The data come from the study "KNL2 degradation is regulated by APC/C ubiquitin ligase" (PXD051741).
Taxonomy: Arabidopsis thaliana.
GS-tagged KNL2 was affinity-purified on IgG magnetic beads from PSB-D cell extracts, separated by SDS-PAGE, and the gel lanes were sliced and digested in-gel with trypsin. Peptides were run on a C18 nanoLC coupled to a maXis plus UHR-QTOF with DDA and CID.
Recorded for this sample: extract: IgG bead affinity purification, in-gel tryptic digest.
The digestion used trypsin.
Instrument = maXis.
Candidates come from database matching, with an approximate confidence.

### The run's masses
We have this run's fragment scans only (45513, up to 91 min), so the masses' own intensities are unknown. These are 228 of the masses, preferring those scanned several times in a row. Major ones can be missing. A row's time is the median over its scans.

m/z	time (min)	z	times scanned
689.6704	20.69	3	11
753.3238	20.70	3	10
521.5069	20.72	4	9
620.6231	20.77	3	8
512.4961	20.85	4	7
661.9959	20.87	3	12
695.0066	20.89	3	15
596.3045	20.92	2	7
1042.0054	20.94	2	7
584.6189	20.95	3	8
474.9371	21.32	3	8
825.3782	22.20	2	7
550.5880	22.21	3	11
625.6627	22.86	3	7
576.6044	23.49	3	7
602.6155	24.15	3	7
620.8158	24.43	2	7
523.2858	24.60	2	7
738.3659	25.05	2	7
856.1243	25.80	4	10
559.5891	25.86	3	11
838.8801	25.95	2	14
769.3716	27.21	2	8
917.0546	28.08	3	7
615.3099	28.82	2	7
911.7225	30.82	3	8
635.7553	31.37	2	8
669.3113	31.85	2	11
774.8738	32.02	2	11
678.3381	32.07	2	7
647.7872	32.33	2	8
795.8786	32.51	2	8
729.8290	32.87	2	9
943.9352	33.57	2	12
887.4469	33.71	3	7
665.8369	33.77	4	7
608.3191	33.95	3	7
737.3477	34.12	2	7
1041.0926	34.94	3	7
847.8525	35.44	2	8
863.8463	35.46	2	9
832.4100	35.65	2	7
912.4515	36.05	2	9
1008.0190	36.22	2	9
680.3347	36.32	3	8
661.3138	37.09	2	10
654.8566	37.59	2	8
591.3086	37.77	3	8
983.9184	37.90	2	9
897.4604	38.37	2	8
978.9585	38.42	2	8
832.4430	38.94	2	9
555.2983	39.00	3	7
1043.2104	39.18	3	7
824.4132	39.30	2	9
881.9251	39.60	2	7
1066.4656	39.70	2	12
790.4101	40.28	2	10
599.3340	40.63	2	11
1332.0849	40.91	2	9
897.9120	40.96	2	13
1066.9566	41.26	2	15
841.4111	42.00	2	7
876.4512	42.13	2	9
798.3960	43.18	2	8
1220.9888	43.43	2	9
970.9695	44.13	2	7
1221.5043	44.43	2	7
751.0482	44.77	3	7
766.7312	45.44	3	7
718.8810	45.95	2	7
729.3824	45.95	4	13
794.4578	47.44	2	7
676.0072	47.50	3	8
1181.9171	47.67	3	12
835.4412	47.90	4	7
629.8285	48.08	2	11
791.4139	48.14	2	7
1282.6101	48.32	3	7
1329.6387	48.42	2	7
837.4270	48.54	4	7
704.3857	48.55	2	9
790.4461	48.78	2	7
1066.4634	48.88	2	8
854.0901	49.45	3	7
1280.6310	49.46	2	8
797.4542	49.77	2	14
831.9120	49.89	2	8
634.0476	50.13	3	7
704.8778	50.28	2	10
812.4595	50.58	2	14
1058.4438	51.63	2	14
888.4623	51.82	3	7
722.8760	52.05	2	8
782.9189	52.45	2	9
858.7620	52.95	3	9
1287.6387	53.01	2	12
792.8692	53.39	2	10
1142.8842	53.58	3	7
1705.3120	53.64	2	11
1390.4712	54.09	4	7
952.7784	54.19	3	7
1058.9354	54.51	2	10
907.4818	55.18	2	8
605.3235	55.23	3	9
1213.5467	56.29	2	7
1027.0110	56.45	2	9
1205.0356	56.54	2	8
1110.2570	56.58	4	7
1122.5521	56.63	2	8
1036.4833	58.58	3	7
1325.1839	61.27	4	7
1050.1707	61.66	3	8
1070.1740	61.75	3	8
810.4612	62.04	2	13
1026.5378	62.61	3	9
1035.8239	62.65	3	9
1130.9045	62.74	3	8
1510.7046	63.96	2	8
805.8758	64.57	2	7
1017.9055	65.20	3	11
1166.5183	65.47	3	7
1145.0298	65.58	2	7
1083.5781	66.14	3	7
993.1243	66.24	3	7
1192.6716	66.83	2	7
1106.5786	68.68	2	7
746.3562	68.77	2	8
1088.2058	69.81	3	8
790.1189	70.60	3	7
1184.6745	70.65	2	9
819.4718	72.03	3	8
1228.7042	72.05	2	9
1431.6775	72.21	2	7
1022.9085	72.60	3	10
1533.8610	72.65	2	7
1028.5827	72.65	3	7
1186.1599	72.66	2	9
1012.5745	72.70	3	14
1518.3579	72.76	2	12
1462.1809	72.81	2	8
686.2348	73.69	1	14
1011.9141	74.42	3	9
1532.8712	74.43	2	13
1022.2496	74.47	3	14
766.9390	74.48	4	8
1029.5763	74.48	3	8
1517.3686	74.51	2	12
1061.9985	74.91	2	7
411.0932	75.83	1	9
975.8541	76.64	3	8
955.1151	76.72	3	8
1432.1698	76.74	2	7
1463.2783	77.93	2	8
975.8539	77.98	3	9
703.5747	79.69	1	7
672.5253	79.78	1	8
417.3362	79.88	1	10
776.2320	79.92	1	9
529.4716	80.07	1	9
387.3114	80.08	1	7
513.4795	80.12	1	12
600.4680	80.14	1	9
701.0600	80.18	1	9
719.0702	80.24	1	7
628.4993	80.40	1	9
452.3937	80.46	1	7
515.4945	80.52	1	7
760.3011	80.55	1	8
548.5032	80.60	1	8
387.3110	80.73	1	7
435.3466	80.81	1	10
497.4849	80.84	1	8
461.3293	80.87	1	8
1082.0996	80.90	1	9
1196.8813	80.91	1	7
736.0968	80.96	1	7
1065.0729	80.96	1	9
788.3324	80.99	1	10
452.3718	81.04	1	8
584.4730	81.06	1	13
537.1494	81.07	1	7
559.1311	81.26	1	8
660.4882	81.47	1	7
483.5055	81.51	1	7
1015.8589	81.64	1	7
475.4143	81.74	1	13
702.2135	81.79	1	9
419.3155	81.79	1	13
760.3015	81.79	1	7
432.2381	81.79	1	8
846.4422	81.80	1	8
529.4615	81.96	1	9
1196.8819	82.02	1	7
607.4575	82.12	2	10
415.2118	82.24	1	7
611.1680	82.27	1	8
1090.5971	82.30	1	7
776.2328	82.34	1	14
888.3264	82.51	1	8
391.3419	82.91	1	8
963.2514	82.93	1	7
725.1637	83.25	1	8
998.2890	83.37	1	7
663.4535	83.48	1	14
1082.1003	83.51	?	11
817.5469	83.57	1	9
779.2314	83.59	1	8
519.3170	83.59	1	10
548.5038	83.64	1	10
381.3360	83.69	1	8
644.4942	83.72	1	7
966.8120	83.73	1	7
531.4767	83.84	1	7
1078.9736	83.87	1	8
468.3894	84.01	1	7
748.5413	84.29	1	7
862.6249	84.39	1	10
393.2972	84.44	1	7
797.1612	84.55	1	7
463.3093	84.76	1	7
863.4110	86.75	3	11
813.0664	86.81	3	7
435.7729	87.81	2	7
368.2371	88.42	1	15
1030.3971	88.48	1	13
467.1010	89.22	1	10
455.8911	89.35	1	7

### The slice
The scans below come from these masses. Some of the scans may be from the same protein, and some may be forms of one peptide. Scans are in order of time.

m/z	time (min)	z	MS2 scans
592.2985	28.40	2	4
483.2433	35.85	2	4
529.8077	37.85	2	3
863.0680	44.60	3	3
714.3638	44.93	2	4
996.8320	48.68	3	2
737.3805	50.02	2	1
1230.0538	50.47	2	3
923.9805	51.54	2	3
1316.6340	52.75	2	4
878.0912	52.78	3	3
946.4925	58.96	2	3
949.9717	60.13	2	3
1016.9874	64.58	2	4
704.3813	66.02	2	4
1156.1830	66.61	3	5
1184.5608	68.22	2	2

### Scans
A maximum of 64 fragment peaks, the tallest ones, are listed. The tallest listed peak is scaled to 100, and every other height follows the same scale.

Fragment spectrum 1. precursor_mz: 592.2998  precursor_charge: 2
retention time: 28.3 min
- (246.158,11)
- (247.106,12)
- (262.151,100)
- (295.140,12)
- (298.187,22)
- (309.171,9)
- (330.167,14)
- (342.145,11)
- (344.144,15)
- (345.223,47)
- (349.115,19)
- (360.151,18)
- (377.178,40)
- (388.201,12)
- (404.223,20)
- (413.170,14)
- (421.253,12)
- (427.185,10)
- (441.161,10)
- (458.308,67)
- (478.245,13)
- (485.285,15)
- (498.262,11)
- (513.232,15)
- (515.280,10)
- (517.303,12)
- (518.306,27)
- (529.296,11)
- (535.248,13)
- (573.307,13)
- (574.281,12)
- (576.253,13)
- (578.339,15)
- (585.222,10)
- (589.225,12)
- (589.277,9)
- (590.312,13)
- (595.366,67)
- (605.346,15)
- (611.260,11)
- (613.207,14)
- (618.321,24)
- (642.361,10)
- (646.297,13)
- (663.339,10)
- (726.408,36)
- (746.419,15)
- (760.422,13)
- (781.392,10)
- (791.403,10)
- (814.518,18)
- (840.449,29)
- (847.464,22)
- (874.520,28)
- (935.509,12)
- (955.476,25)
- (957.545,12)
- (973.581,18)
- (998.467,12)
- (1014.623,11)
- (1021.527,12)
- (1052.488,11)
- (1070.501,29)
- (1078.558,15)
Peptide matches:
#1 LDDNMHLVAR (prob. 99%)
From: Eukaryotic translation initiation factor 3 subunit D (TIF3D1, P56820)
Ion assignments:
246.158 → y2
298.187 → y5^2
344.144 → b3
345.223 → y3
421.253 → HLVA internal
441.161 → b4-NH3
458.308 → y4
478.245 → y8^2
578.339 → y5-NH3
589.225 → b5
595.366 → y5
726.408 → y6
840.449 → y7
955.476 → y8
1052.488 → y9-H2O
1070.501 → y9

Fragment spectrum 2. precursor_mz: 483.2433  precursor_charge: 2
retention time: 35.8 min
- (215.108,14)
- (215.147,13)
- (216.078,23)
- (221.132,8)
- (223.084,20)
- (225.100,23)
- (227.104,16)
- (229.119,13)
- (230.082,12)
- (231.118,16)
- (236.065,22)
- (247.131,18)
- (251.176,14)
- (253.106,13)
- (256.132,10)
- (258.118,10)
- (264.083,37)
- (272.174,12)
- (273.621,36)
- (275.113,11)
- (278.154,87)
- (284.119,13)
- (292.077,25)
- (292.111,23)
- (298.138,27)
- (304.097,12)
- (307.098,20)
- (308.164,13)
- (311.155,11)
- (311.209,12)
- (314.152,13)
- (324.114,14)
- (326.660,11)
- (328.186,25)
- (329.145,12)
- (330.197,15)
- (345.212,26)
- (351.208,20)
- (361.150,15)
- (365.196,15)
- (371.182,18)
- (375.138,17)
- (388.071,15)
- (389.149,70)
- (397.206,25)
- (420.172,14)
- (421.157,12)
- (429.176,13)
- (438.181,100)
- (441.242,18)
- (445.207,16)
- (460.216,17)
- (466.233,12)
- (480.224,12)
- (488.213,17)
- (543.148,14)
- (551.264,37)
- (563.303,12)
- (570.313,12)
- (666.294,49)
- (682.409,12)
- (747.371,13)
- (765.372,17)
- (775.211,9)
Peptide matches:
#1 SIVDLC(+57.02)MK (prob. 99%)
From: Eukaryotic translation initiation factor 3 subunit D (TIF3D1, P56820)
Ion assignments:
278.154 → y2
328.186 → IVD internal
389.149 → DLC(+57.02) internal
397.206 → b4-H2O
420.172 → y3-H2O
421.157 → y3-NH3
438.181 → y3
551.264 → y4
666.294 → y5
765.372 → y6

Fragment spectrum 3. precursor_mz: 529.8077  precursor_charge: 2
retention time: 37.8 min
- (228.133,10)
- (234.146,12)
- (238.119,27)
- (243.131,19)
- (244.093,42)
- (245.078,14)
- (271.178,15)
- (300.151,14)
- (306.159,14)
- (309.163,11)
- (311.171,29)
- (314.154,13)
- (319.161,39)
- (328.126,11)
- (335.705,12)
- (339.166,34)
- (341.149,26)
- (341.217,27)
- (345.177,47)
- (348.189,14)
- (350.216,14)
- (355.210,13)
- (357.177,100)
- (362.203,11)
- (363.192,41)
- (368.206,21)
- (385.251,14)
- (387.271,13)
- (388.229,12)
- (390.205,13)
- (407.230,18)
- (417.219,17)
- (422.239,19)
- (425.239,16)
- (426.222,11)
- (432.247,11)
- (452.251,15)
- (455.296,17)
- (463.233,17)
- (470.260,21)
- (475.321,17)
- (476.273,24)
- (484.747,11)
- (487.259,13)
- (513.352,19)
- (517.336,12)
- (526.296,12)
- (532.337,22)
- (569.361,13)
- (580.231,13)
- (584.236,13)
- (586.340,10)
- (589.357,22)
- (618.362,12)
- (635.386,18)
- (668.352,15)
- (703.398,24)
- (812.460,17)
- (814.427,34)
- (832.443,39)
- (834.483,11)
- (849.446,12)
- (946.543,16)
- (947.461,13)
Peptide matches:
#1 LIENLLESK (prob. 99%)
From: Microtubule-associated protein 70-4 (MAP70.4, Q9LQU7)
Ion assignments:
234.146 → y2
339.166 → IEN-H2O internal
341.217 → NLL internal
345.177 → y3-H2O
357.177 → IEN internal
363.192 → y3
452.251 → b4-H2O
470.260 → b4
476.273 → y4
589.357 → y5
703.398 → y6
814.427 → y7-H2O
832.443 → y7

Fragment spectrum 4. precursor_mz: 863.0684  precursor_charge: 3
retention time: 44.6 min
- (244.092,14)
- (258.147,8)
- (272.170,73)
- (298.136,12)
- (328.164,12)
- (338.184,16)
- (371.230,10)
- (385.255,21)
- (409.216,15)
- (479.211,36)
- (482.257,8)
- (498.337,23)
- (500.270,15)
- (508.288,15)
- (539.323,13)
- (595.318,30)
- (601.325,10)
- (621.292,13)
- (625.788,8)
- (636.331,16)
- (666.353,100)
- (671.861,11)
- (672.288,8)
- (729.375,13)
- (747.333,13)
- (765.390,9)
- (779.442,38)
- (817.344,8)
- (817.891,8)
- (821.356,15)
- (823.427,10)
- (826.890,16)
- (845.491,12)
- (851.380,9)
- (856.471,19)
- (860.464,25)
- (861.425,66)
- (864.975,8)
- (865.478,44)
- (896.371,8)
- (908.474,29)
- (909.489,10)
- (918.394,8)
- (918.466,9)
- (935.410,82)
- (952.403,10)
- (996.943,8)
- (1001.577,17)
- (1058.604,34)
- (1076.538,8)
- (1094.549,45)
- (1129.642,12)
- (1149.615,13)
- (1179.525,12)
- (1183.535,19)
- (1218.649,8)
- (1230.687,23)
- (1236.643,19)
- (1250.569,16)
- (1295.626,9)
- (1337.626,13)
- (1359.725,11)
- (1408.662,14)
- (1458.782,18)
Peptide matches:
#1 KETFDEANPFANEGEEIASVAYR (prob. 99%)
From: Eukaryotic translation initiation factor 3 subunit D (TIF3D1, P56820)
Ion assignments:
244.092 → NE internal
258.147 → b2
338.184 → y2
371.230 → IASV internal
409.216 → y3
508.288 → y4
595.318 → y5
621.292 → b5
625.788 → b11^2
666.353 → y6
747.333 → b13^2
779.442 → y7
817.891 → y15-H2O^2
821.356 → b7
826.890 → y15^2
896.371 → b16-NH3^2
908.474 → y8
918.394 → b8-NH3
935.410 → b8
952.403 → b17-H2O^2
996.943 → b18^2
1076.538 → y10-H2O
1094.549 → y10
1179.525 → b10
1250.569 → b11
1337.626 → y12
1408.662 → y13

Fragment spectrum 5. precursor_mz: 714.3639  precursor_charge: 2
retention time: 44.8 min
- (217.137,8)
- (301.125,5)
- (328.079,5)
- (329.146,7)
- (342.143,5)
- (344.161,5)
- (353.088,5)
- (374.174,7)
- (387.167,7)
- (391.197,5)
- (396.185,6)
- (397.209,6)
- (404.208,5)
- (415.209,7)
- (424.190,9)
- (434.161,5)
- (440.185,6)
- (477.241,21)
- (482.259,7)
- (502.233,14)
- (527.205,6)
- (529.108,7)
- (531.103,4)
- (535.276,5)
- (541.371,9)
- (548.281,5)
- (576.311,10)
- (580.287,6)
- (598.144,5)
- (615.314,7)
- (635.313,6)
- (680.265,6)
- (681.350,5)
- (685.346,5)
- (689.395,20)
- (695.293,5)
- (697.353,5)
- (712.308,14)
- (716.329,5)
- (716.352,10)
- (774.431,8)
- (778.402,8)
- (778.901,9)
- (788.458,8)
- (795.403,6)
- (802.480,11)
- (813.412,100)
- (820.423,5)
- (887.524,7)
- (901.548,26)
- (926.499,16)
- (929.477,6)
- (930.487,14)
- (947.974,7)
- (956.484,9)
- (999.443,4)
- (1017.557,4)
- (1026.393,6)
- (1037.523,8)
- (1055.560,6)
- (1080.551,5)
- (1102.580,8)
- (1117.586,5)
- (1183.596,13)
Peptide matches:
#1 MLEQIPFSTFSK (prob. 99%)
From: Eukaryotic translation initiation factor 3 subunit D (TIF3D1, P56820)
Ion assignments:
217.137 → a2
374.174 → b3
482.259 → y4
502.233 → b4
615.314 → b5
716.352 → y6
795.403 → y7-H2O
813.412 → y7
926.499 → y8
1037.523 → y9-NH3
1183.596 → y10

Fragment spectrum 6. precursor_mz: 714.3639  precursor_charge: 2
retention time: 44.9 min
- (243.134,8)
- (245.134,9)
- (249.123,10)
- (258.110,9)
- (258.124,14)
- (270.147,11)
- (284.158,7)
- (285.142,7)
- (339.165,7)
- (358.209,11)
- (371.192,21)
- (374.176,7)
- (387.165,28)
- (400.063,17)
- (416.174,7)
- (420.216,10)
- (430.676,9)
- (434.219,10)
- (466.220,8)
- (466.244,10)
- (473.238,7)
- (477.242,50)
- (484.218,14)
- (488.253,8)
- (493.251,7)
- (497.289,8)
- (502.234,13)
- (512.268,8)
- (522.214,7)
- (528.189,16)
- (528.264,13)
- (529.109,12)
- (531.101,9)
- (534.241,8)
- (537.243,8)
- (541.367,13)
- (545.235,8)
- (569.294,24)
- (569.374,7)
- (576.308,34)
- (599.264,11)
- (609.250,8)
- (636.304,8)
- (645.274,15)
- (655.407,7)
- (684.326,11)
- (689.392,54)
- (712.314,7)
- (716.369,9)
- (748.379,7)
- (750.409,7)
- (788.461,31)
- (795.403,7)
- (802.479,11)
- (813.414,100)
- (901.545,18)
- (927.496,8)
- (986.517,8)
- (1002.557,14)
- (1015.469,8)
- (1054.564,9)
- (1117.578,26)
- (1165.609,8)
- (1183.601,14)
Same precursor as scan 5 and at about the same time. Shared peaks include that scan's b3, b4, y6, y7 and y10.
Peptide matches:
#1 MLEQIPFSTFSK (prob. 99%)
From: Eukaryotic translation initiation factor 3 subunit D (TIF3D1, P56820)
Ion assignments:
245.134 → b2
371.192 → LEQ internal
374.176 → b3
484.218 → b4-H2O
502.234 → b4
569.294 → y5
716.369 → y6
795.403 → y7-H2O
813.414 → y7
1054.564 → y9
1165.609 → y10-H2O
1183.601 → y10

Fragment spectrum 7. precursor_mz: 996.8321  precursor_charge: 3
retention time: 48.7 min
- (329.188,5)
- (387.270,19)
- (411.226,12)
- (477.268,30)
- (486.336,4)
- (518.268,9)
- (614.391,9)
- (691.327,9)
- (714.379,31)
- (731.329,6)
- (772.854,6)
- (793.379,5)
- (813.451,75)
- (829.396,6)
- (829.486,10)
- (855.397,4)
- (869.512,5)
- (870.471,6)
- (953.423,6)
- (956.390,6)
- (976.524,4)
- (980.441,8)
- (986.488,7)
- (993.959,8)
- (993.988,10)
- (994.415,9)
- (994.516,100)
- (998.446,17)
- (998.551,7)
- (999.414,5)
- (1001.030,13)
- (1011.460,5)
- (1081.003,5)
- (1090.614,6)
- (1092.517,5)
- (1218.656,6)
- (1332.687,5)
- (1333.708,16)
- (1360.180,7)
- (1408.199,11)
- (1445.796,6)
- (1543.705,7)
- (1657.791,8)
Peptide matches:
#1 DDINSAHSLGVEAAYINQNFSQQVLVR (prob. 90%)
From: Eukaryotic translation initiation factor 3 subunit D (TIF3D1, P56820)
Ion assignments:
387.270 → y3
486.336 → y4
614.391 → y5
714.379 → y12-H2O^2
829.486 → y7
953.423 → b9
998.446 → b19-NH3^2
1090.614 → y9
1092.517 → b11-NH3
1218.656 → y10
1332.687 → y11
1445.796 → y12
1543.705 → b15

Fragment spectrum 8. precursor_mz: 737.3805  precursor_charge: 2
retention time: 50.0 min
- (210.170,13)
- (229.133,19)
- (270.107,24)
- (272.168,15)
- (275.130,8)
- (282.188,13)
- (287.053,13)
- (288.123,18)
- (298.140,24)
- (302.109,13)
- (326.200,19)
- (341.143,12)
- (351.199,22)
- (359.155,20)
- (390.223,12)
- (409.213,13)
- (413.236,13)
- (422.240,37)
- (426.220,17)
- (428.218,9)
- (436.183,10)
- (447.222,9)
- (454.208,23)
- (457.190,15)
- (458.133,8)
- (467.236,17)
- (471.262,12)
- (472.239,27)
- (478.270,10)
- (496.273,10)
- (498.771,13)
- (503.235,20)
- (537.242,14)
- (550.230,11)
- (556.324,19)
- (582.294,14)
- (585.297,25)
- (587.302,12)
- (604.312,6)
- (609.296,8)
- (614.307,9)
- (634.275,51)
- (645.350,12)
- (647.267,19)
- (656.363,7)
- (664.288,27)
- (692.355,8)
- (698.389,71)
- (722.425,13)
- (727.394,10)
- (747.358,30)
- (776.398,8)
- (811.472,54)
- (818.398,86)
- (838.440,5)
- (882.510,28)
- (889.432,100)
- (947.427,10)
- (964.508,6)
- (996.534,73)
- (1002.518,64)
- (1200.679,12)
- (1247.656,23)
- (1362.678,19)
Peptide matches:
#1 ATDAILAALMC(+57.02)APR (prob. 99%)
From: Eukaryotic translation initiation factor 3 subunit D (TIF3D1, P56820)
Ion assignments:
270.107 → b3-H2O
272.168 → y2
288.123 → b3
341.143 → b4-H2O
359.155 → b4
413.236 → DAIL internal
472.239 → b5
503.235 → y4
634.275 → y5
656.363 → b7
727.394 → b8
747.358 → y6
818.398 → y7
889.432 → y8
1002.518 → y9

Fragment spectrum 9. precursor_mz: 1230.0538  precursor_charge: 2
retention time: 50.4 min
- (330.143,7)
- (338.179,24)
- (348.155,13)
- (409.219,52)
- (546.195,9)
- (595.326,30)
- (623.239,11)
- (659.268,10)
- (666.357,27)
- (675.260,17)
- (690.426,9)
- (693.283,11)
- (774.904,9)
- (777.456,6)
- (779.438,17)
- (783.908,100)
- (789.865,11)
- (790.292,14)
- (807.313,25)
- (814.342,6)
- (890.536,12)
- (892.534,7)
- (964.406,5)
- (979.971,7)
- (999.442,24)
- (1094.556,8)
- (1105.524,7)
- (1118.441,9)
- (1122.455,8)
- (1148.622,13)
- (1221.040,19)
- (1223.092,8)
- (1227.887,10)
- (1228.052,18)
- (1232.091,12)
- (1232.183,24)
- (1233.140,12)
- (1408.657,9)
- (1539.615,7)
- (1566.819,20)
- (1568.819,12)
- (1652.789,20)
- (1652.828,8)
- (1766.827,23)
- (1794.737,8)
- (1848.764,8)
Against scan 4, this peptide measures about 128.09 Da lighter. The peaks in common include that scan's y2, y3, y5, y6, y7, y10 and y13. Moved by the same mass: scan 4's b8 to 807.313 (b7 here), b11 to 1122.455 (b10 here).
Peptide matches:
#1 ETFDEANPFANEGEEIASVAYR (prob. 90%)
From: Eukaryotic translation initiation factor 3 subunit D (TIF3D1, P56820)
Ion assignments:
338.179 → y2
409.219 → y3
595.326 → y5
666.357 → y6
675.260 → b6-H2O
693.283 → b6
779.438 → y7
790.292 → b7-NH3
807.313 → b7
1094.556 → y10
1122.455 → b10
1221.040 → precursor-H2O^2
1408.657 → y13
1652.789 → y15
1766.827 → y16

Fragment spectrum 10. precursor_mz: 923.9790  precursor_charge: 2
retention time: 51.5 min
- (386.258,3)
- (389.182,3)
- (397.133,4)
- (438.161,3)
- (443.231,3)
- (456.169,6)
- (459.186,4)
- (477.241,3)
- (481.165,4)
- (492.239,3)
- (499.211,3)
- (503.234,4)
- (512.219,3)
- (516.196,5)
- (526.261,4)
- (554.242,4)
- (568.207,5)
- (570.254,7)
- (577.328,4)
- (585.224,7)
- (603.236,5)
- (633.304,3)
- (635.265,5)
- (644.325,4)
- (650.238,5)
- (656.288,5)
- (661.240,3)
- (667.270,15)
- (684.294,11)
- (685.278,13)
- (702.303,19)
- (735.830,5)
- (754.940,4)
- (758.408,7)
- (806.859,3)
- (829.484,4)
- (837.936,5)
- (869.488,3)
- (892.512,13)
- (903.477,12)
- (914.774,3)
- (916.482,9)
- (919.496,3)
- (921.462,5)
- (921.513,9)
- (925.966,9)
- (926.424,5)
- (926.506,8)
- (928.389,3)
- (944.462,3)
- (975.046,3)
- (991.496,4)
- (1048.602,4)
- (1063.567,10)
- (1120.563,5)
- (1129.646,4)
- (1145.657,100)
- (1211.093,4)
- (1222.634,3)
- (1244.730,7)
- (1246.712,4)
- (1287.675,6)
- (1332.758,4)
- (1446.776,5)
Peptide matches:
#1 ATNNDSVPGVLYDLLQK (prob. 90%)
From: Microtubule-associated protein 70-4 (MAP70.4, Q9LQU7)
Ion assignments:
585.224 → b6-H2O
603.236 → b6
684.294 → b7-H2O
685.278 → b7-NH3
702.303 → b7
837.936 → y15^2
892.512 → y7
1048.602 → y9
1145.657 → y10
1244.730 → y11
1446.776 → y13

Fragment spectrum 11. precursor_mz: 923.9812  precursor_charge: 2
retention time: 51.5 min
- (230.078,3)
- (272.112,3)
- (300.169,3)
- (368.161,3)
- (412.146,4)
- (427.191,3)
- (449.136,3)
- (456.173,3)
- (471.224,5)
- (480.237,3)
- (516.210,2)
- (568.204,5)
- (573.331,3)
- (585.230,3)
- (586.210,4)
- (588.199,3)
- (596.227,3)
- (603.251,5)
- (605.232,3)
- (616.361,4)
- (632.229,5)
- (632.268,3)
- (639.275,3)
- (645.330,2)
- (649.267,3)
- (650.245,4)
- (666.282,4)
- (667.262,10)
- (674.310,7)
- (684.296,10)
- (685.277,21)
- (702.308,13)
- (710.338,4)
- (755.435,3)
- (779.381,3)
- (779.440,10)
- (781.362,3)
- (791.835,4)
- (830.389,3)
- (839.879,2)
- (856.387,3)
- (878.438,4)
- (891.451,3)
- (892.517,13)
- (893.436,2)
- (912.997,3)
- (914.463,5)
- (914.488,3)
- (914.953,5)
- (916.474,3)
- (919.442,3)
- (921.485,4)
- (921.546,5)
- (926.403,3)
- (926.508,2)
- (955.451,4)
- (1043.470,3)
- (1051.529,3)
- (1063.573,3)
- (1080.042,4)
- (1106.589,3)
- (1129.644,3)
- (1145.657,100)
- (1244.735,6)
The same precursor as scan 10 and at about the same time. The peaks in common include that scan's b7, y7, y10 and y11.
Peptide matches:
#1 ATNNDSVPGVLYDLLQK (prob. 90%)
From: Microtubule-associated protein 70-4 (MAP70.4, Q9LQU7)
Ion assignments:
230.078 → ND internal
516.210 → b5
573.331 → y10^2
585.230 → b6-H2O
586.210 → b6-NH3
616.361 → y5
645.330 → PGVLYD internal
674.310 → a7
684.296 → b7-H2O
685.277 → b7-NH3
702.308 → b7
779.440 → y6
781.362 → b8-H2O
856.387 → b9
892.517 → y7
955.451 → b10
1145.657 → y10
1244.735 → y11

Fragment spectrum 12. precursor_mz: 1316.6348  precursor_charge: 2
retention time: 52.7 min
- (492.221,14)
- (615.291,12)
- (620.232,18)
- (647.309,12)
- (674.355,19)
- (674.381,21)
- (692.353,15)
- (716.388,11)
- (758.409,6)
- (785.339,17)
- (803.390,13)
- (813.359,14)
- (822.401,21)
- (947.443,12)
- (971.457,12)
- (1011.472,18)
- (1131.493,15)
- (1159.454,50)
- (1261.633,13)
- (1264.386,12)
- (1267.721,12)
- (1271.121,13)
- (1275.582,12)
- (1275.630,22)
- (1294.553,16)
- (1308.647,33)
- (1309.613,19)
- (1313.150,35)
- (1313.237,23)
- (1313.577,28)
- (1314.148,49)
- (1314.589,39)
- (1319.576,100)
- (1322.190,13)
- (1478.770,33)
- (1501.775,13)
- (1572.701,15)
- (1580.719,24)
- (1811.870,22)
Peptide matches:
#1 LSYTVQEPEDLLLC(+57.02)GGLEYYNR (prob. 90%)
From: Eukaryotic translation initiation factor 3 subunit D (TIF3D1, P56820)
Ion assignments:
615.291 → y4
674.355 → b6-H2O
692.353 → b6
803.390 → b7-H2O
971.457 → y8
1131.493 → y9
1275.630 → b11
1501.775 → b13
1811.870 → y15

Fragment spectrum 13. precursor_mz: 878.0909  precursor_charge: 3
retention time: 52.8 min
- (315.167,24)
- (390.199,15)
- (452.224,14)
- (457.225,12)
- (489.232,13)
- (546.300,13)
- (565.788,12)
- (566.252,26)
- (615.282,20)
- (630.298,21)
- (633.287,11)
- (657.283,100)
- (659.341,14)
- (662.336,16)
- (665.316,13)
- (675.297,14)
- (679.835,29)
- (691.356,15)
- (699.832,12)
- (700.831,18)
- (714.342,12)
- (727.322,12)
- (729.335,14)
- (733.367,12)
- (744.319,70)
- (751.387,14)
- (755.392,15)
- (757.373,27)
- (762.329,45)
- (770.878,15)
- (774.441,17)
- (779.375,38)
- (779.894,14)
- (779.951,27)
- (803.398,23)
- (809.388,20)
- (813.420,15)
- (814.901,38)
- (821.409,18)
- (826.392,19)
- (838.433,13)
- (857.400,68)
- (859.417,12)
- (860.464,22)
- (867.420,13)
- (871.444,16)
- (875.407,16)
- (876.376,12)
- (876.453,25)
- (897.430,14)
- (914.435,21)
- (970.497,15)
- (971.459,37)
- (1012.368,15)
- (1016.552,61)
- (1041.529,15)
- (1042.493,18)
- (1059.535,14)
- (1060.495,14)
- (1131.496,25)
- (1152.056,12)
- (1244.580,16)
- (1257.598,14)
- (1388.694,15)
The same neutral mass as scan 12, in a different charge state and at about the same time. Shared peaks include scan 12's y4, y8 and y9.
Peptide matches:
#1 LSYTVQEPEDLLLC(+57.02)GGLEYYNR (prob. 90%)
From: Eukaryotic translation initiation factor 3 subunit D (TIF3D1, P56820)
Ion assignments:
452.224 → y3
546.300 → b5-H2O
566.252 → y9^2
615.282 → y4
744.319 → y5
803.398 → b7-H2O
821.409 → b7
857.400 → y6
897.430 → y15-H2O^2
914.435 → y7
971.459 → y8
1131.496 → y9
1244.580 → y10
1257.598 → b11-H2O
1388.694 → b12

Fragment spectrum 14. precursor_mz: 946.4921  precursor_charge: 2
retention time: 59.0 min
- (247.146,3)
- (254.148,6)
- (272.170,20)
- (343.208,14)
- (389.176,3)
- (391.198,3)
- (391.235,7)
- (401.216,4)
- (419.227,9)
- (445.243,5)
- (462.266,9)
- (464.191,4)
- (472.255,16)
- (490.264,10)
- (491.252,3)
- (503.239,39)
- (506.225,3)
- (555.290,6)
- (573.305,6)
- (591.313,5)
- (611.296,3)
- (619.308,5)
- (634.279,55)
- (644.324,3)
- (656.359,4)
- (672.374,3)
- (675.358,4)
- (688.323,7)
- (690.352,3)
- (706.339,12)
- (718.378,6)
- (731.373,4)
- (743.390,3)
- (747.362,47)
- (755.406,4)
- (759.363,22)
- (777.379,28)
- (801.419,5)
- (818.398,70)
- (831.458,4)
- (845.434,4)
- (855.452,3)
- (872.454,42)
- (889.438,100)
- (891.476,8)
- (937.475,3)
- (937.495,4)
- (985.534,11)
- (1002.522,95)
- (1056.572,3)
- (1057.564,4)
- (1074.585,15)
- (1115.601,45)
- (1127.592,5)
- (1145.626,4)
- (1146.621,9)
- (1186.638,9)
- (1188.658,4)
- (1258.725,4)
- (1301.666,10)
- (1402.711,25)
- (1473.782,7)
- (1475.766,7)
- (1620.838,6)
Against scan 8, this peptide measures about 418.22 Da heavier. Recurring here: that scan's y2, y4, y5, y6, y7, y8 and y9. Shifted by that mass: that scan's b3 to 706.339 (b7 here), b4 to 777.379 (b8 here), b7 to 1074.585 (b11 here), b8 to 1145.626 (b12 here).
Peptide matches:
#1 ATVFATDAILAALMC(+57.02)APR (prob. 99%)
From: Eukaryotic translation initiation factor 3 subunit D (TIF3D1, P56820)
Ion assignments:
247.146 → VF internal
254.148 → b3-H2O
272.170 → y2
343.208 → y3
391.235 → a4
401.216 → b4-H2O
419.227 → b4
472.255 → b5-H2O
490.264 → b5
503.239 → y4
573.305 → b6-H2O
591.313 → b6
634.279 → y5
688.323 → b7-H2O
706.339 → b7
747.362 → y6
759.363 → b8-H2O
777.379 → b8
818.398 → y7
872.454 → b9-H2O
889.438 → y8
937.495 → precursor-H2O^2
985.534 → b10-H2O
1002.522 → y9
1056.572 → b11-H2O
1074.585 → b11
1115.601 → y10
1127.592 → b12-H2O
1145.626 → b12
1186.638 → y11
1301.666 → y12
1402.711 → y13

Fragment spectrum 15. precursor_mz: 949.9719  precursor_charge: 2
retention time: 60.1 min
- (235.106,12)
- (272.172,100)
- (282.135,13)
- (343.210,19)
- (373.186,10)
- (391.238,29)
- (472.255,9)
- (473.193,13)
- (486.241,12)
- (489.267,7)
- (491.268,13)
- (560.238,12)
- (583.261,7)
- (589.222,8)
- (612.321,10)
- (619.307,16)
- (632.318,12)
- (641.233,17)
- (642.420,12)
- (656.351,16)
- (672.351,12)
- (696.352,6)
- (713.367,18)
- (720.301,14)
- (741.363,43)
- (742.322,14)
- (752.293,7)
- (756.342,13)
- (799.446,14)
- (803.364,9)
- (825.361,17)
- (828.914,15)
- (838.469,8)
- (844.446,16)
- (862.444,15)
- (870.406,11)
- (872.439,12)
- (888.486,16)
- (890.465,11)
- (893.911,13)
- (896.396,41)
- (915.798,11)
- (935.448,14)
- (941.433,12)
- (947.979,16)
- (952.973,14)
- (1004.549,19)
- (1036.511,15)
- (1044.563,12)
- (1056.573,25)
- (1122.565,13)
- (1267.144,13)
Peptide matches:
#1 ATVFATDAILAALM(+15.99)C(+47.98)APR (prob. 40%)
From: Eukaryotic translation initiation factor 3 subunit D (TIF3D1, P56820), if the peptide is right
Ion assignments:
272.172 → y2
343.210 → y3
472.255 → b5-H2O
641.233 → y5
825.361 → y7
890.465 → b9
896.396 → y8
1056.573 → b11-H2O
1122.565 → y10

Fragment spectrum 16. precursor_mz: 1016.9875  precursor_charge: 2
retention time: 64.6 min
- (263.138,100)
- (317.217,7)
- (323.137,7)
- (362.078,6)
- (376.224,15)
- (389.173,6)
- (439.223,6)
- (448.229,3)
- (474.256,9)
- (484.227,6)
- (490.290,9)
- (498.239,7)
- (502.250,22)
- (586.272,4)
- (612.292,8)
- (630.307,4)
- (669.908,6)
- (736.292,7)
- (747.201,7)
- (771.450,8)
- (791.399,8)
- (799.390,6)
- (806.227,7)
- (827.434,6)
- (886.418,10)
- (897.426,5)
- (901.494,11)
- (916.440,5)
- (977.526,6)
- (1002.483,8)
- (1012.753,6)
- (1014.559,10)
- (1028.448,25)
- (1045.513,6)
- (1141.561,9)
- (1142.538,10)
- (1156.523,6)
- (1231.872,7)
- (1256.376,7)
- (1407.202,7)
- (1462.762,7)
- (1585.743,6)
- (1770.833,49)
Peptide matches:
#1 SSVDIQPEWNMLEQIPF (prob. 90%)
From: Eukaryotic translation initiation factor 3 subunit D (TIF3D1, P56820)
Ion assignments:
263.138 → y2
376.224 → y3
474.256 → a5
502.250 → b5
612.292 → b6-H2O
630.307 → b6
1156.523 → b10
1770.833 → b15

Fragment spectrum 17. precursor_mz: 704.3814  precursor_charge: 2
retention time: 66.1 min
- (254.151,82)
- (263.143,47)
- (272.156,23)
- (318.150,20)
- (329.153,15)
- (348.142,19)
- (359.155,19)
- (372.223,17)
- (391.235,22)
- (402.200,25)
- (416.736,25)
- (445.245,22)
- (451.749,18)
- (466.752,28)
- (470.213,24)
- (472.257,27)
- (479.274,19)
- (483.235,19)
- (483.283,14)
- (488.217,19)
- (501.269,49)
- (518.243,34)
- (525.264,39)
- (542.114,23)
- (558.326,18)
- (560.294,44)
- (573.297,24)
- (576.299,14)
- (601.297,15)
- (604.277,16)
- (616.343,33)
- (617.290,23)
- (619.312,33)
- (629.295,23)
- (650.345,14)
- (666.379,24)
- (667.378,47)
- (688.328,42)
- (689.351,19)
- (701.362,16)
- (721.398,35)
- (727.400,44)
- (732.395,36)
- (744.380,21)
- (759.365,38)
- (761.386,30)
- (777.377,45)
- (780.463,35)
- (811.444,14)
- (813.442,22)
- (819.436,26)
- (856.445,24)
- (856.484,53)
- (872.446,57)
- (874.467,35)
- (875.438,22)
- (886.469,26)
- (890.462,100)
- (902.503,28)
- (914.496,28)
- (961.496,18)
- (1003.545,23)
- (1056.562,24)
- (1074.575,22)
Compared with scan 14, this peptide measures about 484.22 Da lighter. Recurring here: scan 14's b8 and b11. Moved by the same mass: that scan's y6 to 263.143 (y2 here).
Peptide matches:
#1 ATVFATDAILAALM (prob. 90%)
From: Eukaryotic translation initiation factor 3 subunit D (TIF3D1, P56820)
Ion assignments:
254.151 → b3-H2O
263.143 → y2
359.155 → ATDA internal
472.257 → b5-H2O
573.297 → b6-H2O
688.328 → b7-H2O
759.365 → b8-H2O
777.377 → b8
872.446 → b9-H2O
890.462 → b9
1003.545 → b10
1056.562 → b11-H2O
1074.575 → b11

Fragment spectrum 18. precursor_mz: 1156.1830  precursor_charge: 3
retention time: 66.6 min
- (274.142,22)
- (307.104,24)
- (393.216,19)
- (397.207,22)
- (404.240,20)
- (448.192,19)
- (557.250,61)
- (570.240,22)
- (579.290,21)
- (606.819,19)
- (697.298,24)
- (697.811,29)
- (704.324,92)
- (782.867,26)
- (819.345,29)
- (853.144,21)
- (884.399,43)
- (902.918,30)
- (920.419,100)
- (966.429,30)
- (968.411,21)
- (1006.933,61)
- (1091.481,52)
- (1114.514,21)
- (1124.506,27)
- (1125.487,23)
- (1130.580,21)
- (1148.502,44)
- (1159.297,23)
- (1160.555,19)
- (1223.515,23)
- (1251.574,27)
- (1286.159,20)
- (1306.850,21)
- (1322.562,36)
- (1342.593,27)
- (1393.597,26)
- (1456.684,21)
Peptide matches:
#1 SDPSAVFDFSAFAIDEGFGLASSGGNPDEDAAFR (prob. 90%)
From: Eukaryotic translation initiation factor 3 subunit D (TIF3D1, P56820)
Ion assignments:
557.250 → b6
579.290 → y5
697.298 → y14^2
704.324 → b7
819.345 → b8
884.399 → y18^2
920.419 → y8
966.429 → b9
1091.481 → y10
1124.506 → b11
1148.502 → y11
1322.562 → y13
1342.593 → b13
1393.597 → y14

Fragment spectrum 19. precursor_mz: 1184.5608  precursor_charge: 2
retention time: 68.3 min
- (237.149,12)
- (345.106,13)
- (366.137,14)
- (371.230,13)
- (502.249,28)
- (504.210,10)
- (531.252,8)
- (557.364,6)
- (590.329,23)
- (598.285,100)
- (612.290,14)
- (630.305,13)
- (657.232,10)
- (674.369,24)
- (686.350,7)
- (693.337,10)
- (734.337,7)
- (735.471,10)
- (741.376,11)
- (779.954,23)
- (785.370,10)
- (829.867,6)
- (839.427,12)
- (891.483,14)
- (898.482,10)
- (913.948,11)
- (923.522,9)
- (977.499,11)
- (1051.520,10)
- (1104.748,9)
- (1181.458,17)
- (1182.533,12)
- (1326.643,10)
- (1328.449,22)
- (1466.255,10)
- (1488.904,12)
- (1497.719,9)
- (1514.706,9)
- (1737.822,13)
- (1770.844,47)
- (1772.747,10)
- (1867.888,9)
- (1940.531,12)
Relative to scan 16, this peptide measures about 335.15 Da heavier. The peaks in common include that scan's b5, b6 and b15. Shifted by that mass: scan 16's y2 to 598.285 (y5 here).
Peptide matches:
#1 SSVDIQPEWNMLEQIPFSTF (prob. 90%)
From: Eukaryotic translation initiation factor 3 subunit D (TIF3D1, P56820)
Ion assignments:
502.249 → b5
598.285 → y5
612.290 → b6-H2O
630.305 → b6
839.427 → y7
1326.643 → y11
1770.844 → b15
1867.888 → b16

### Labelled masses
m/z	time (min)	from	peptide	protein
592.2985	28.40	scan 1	LDDNMHLVAR	TIF3D1
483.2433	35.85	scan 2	SIVDLC(+57.02)MK	TIF3D1
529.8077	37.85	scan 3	LIENLLESK	MAP70.4
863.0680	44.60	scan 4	KETFDEANPFANEGEEIASVAYR	TIF3D1
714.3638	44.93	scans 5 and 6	MLEQIPFSTFSK	TIF3D1
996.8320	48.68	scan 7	DDINSAHSLGVEAAYINQNFSQQVLVR	TIF3D1
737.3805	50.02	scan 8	ATDAILAALMC(+57.02)APR	TIF3D1
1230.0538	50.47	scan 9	ETFDEANPFANEGEEIASVAYR	TIF3D1
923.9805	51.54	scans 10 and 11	ATNNDSVPGVLYDLLQK	MAP70.4
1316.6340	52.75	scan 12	LSYTVQEPEDLLLC(+57.02)GGLEYYNR	TIF3D1
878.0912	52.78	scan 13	LSYTVQEPEDLLLC(+57.02)GGLEYYNR	TIF3D1
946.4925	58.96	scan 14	ATVFATDAILAALMC(+57.02)APR	TIF3D1
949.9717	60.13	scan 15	ATVFATDAILAALM(+15.99)C(+47.98)APR (only a guess)	TIF3D1, if the peptide is right
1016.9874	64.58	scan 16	SSVDIQPEWNMLEQIPF	TIF3D1
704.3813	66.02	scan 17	ATVFATDAILAALM	TIF3D1
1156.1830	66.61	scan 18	SDPSAVFDFSAFAIDEGFGLASSGGNPDEDAAFR	TIF3D1
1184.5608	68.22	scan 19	SSVDIQPEWNMLEQIPFSTF	TIF3D1

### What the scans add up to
- Scans 1, 2, 4, 5, 6, 7, 8, 9, 12, 13, 14, 16, 17, 18 and 19: 13 peptides of Eukaryotic translation initiation factor 3 subunit D (TIF3D1, P56820). These scans cover residues 78-111, 183-226, 267-284, 328-354, 358-380, 386-395 and 512-519 of its 591 residues. Scan 15 may belong here too.
- Scans 3, 10 and 11: 2 peptides of Microtubule-associated protein 70-4 (MAP70.4, Q9LQU7). These scans cover residues 106-114 and 489-505 of its 604 residues.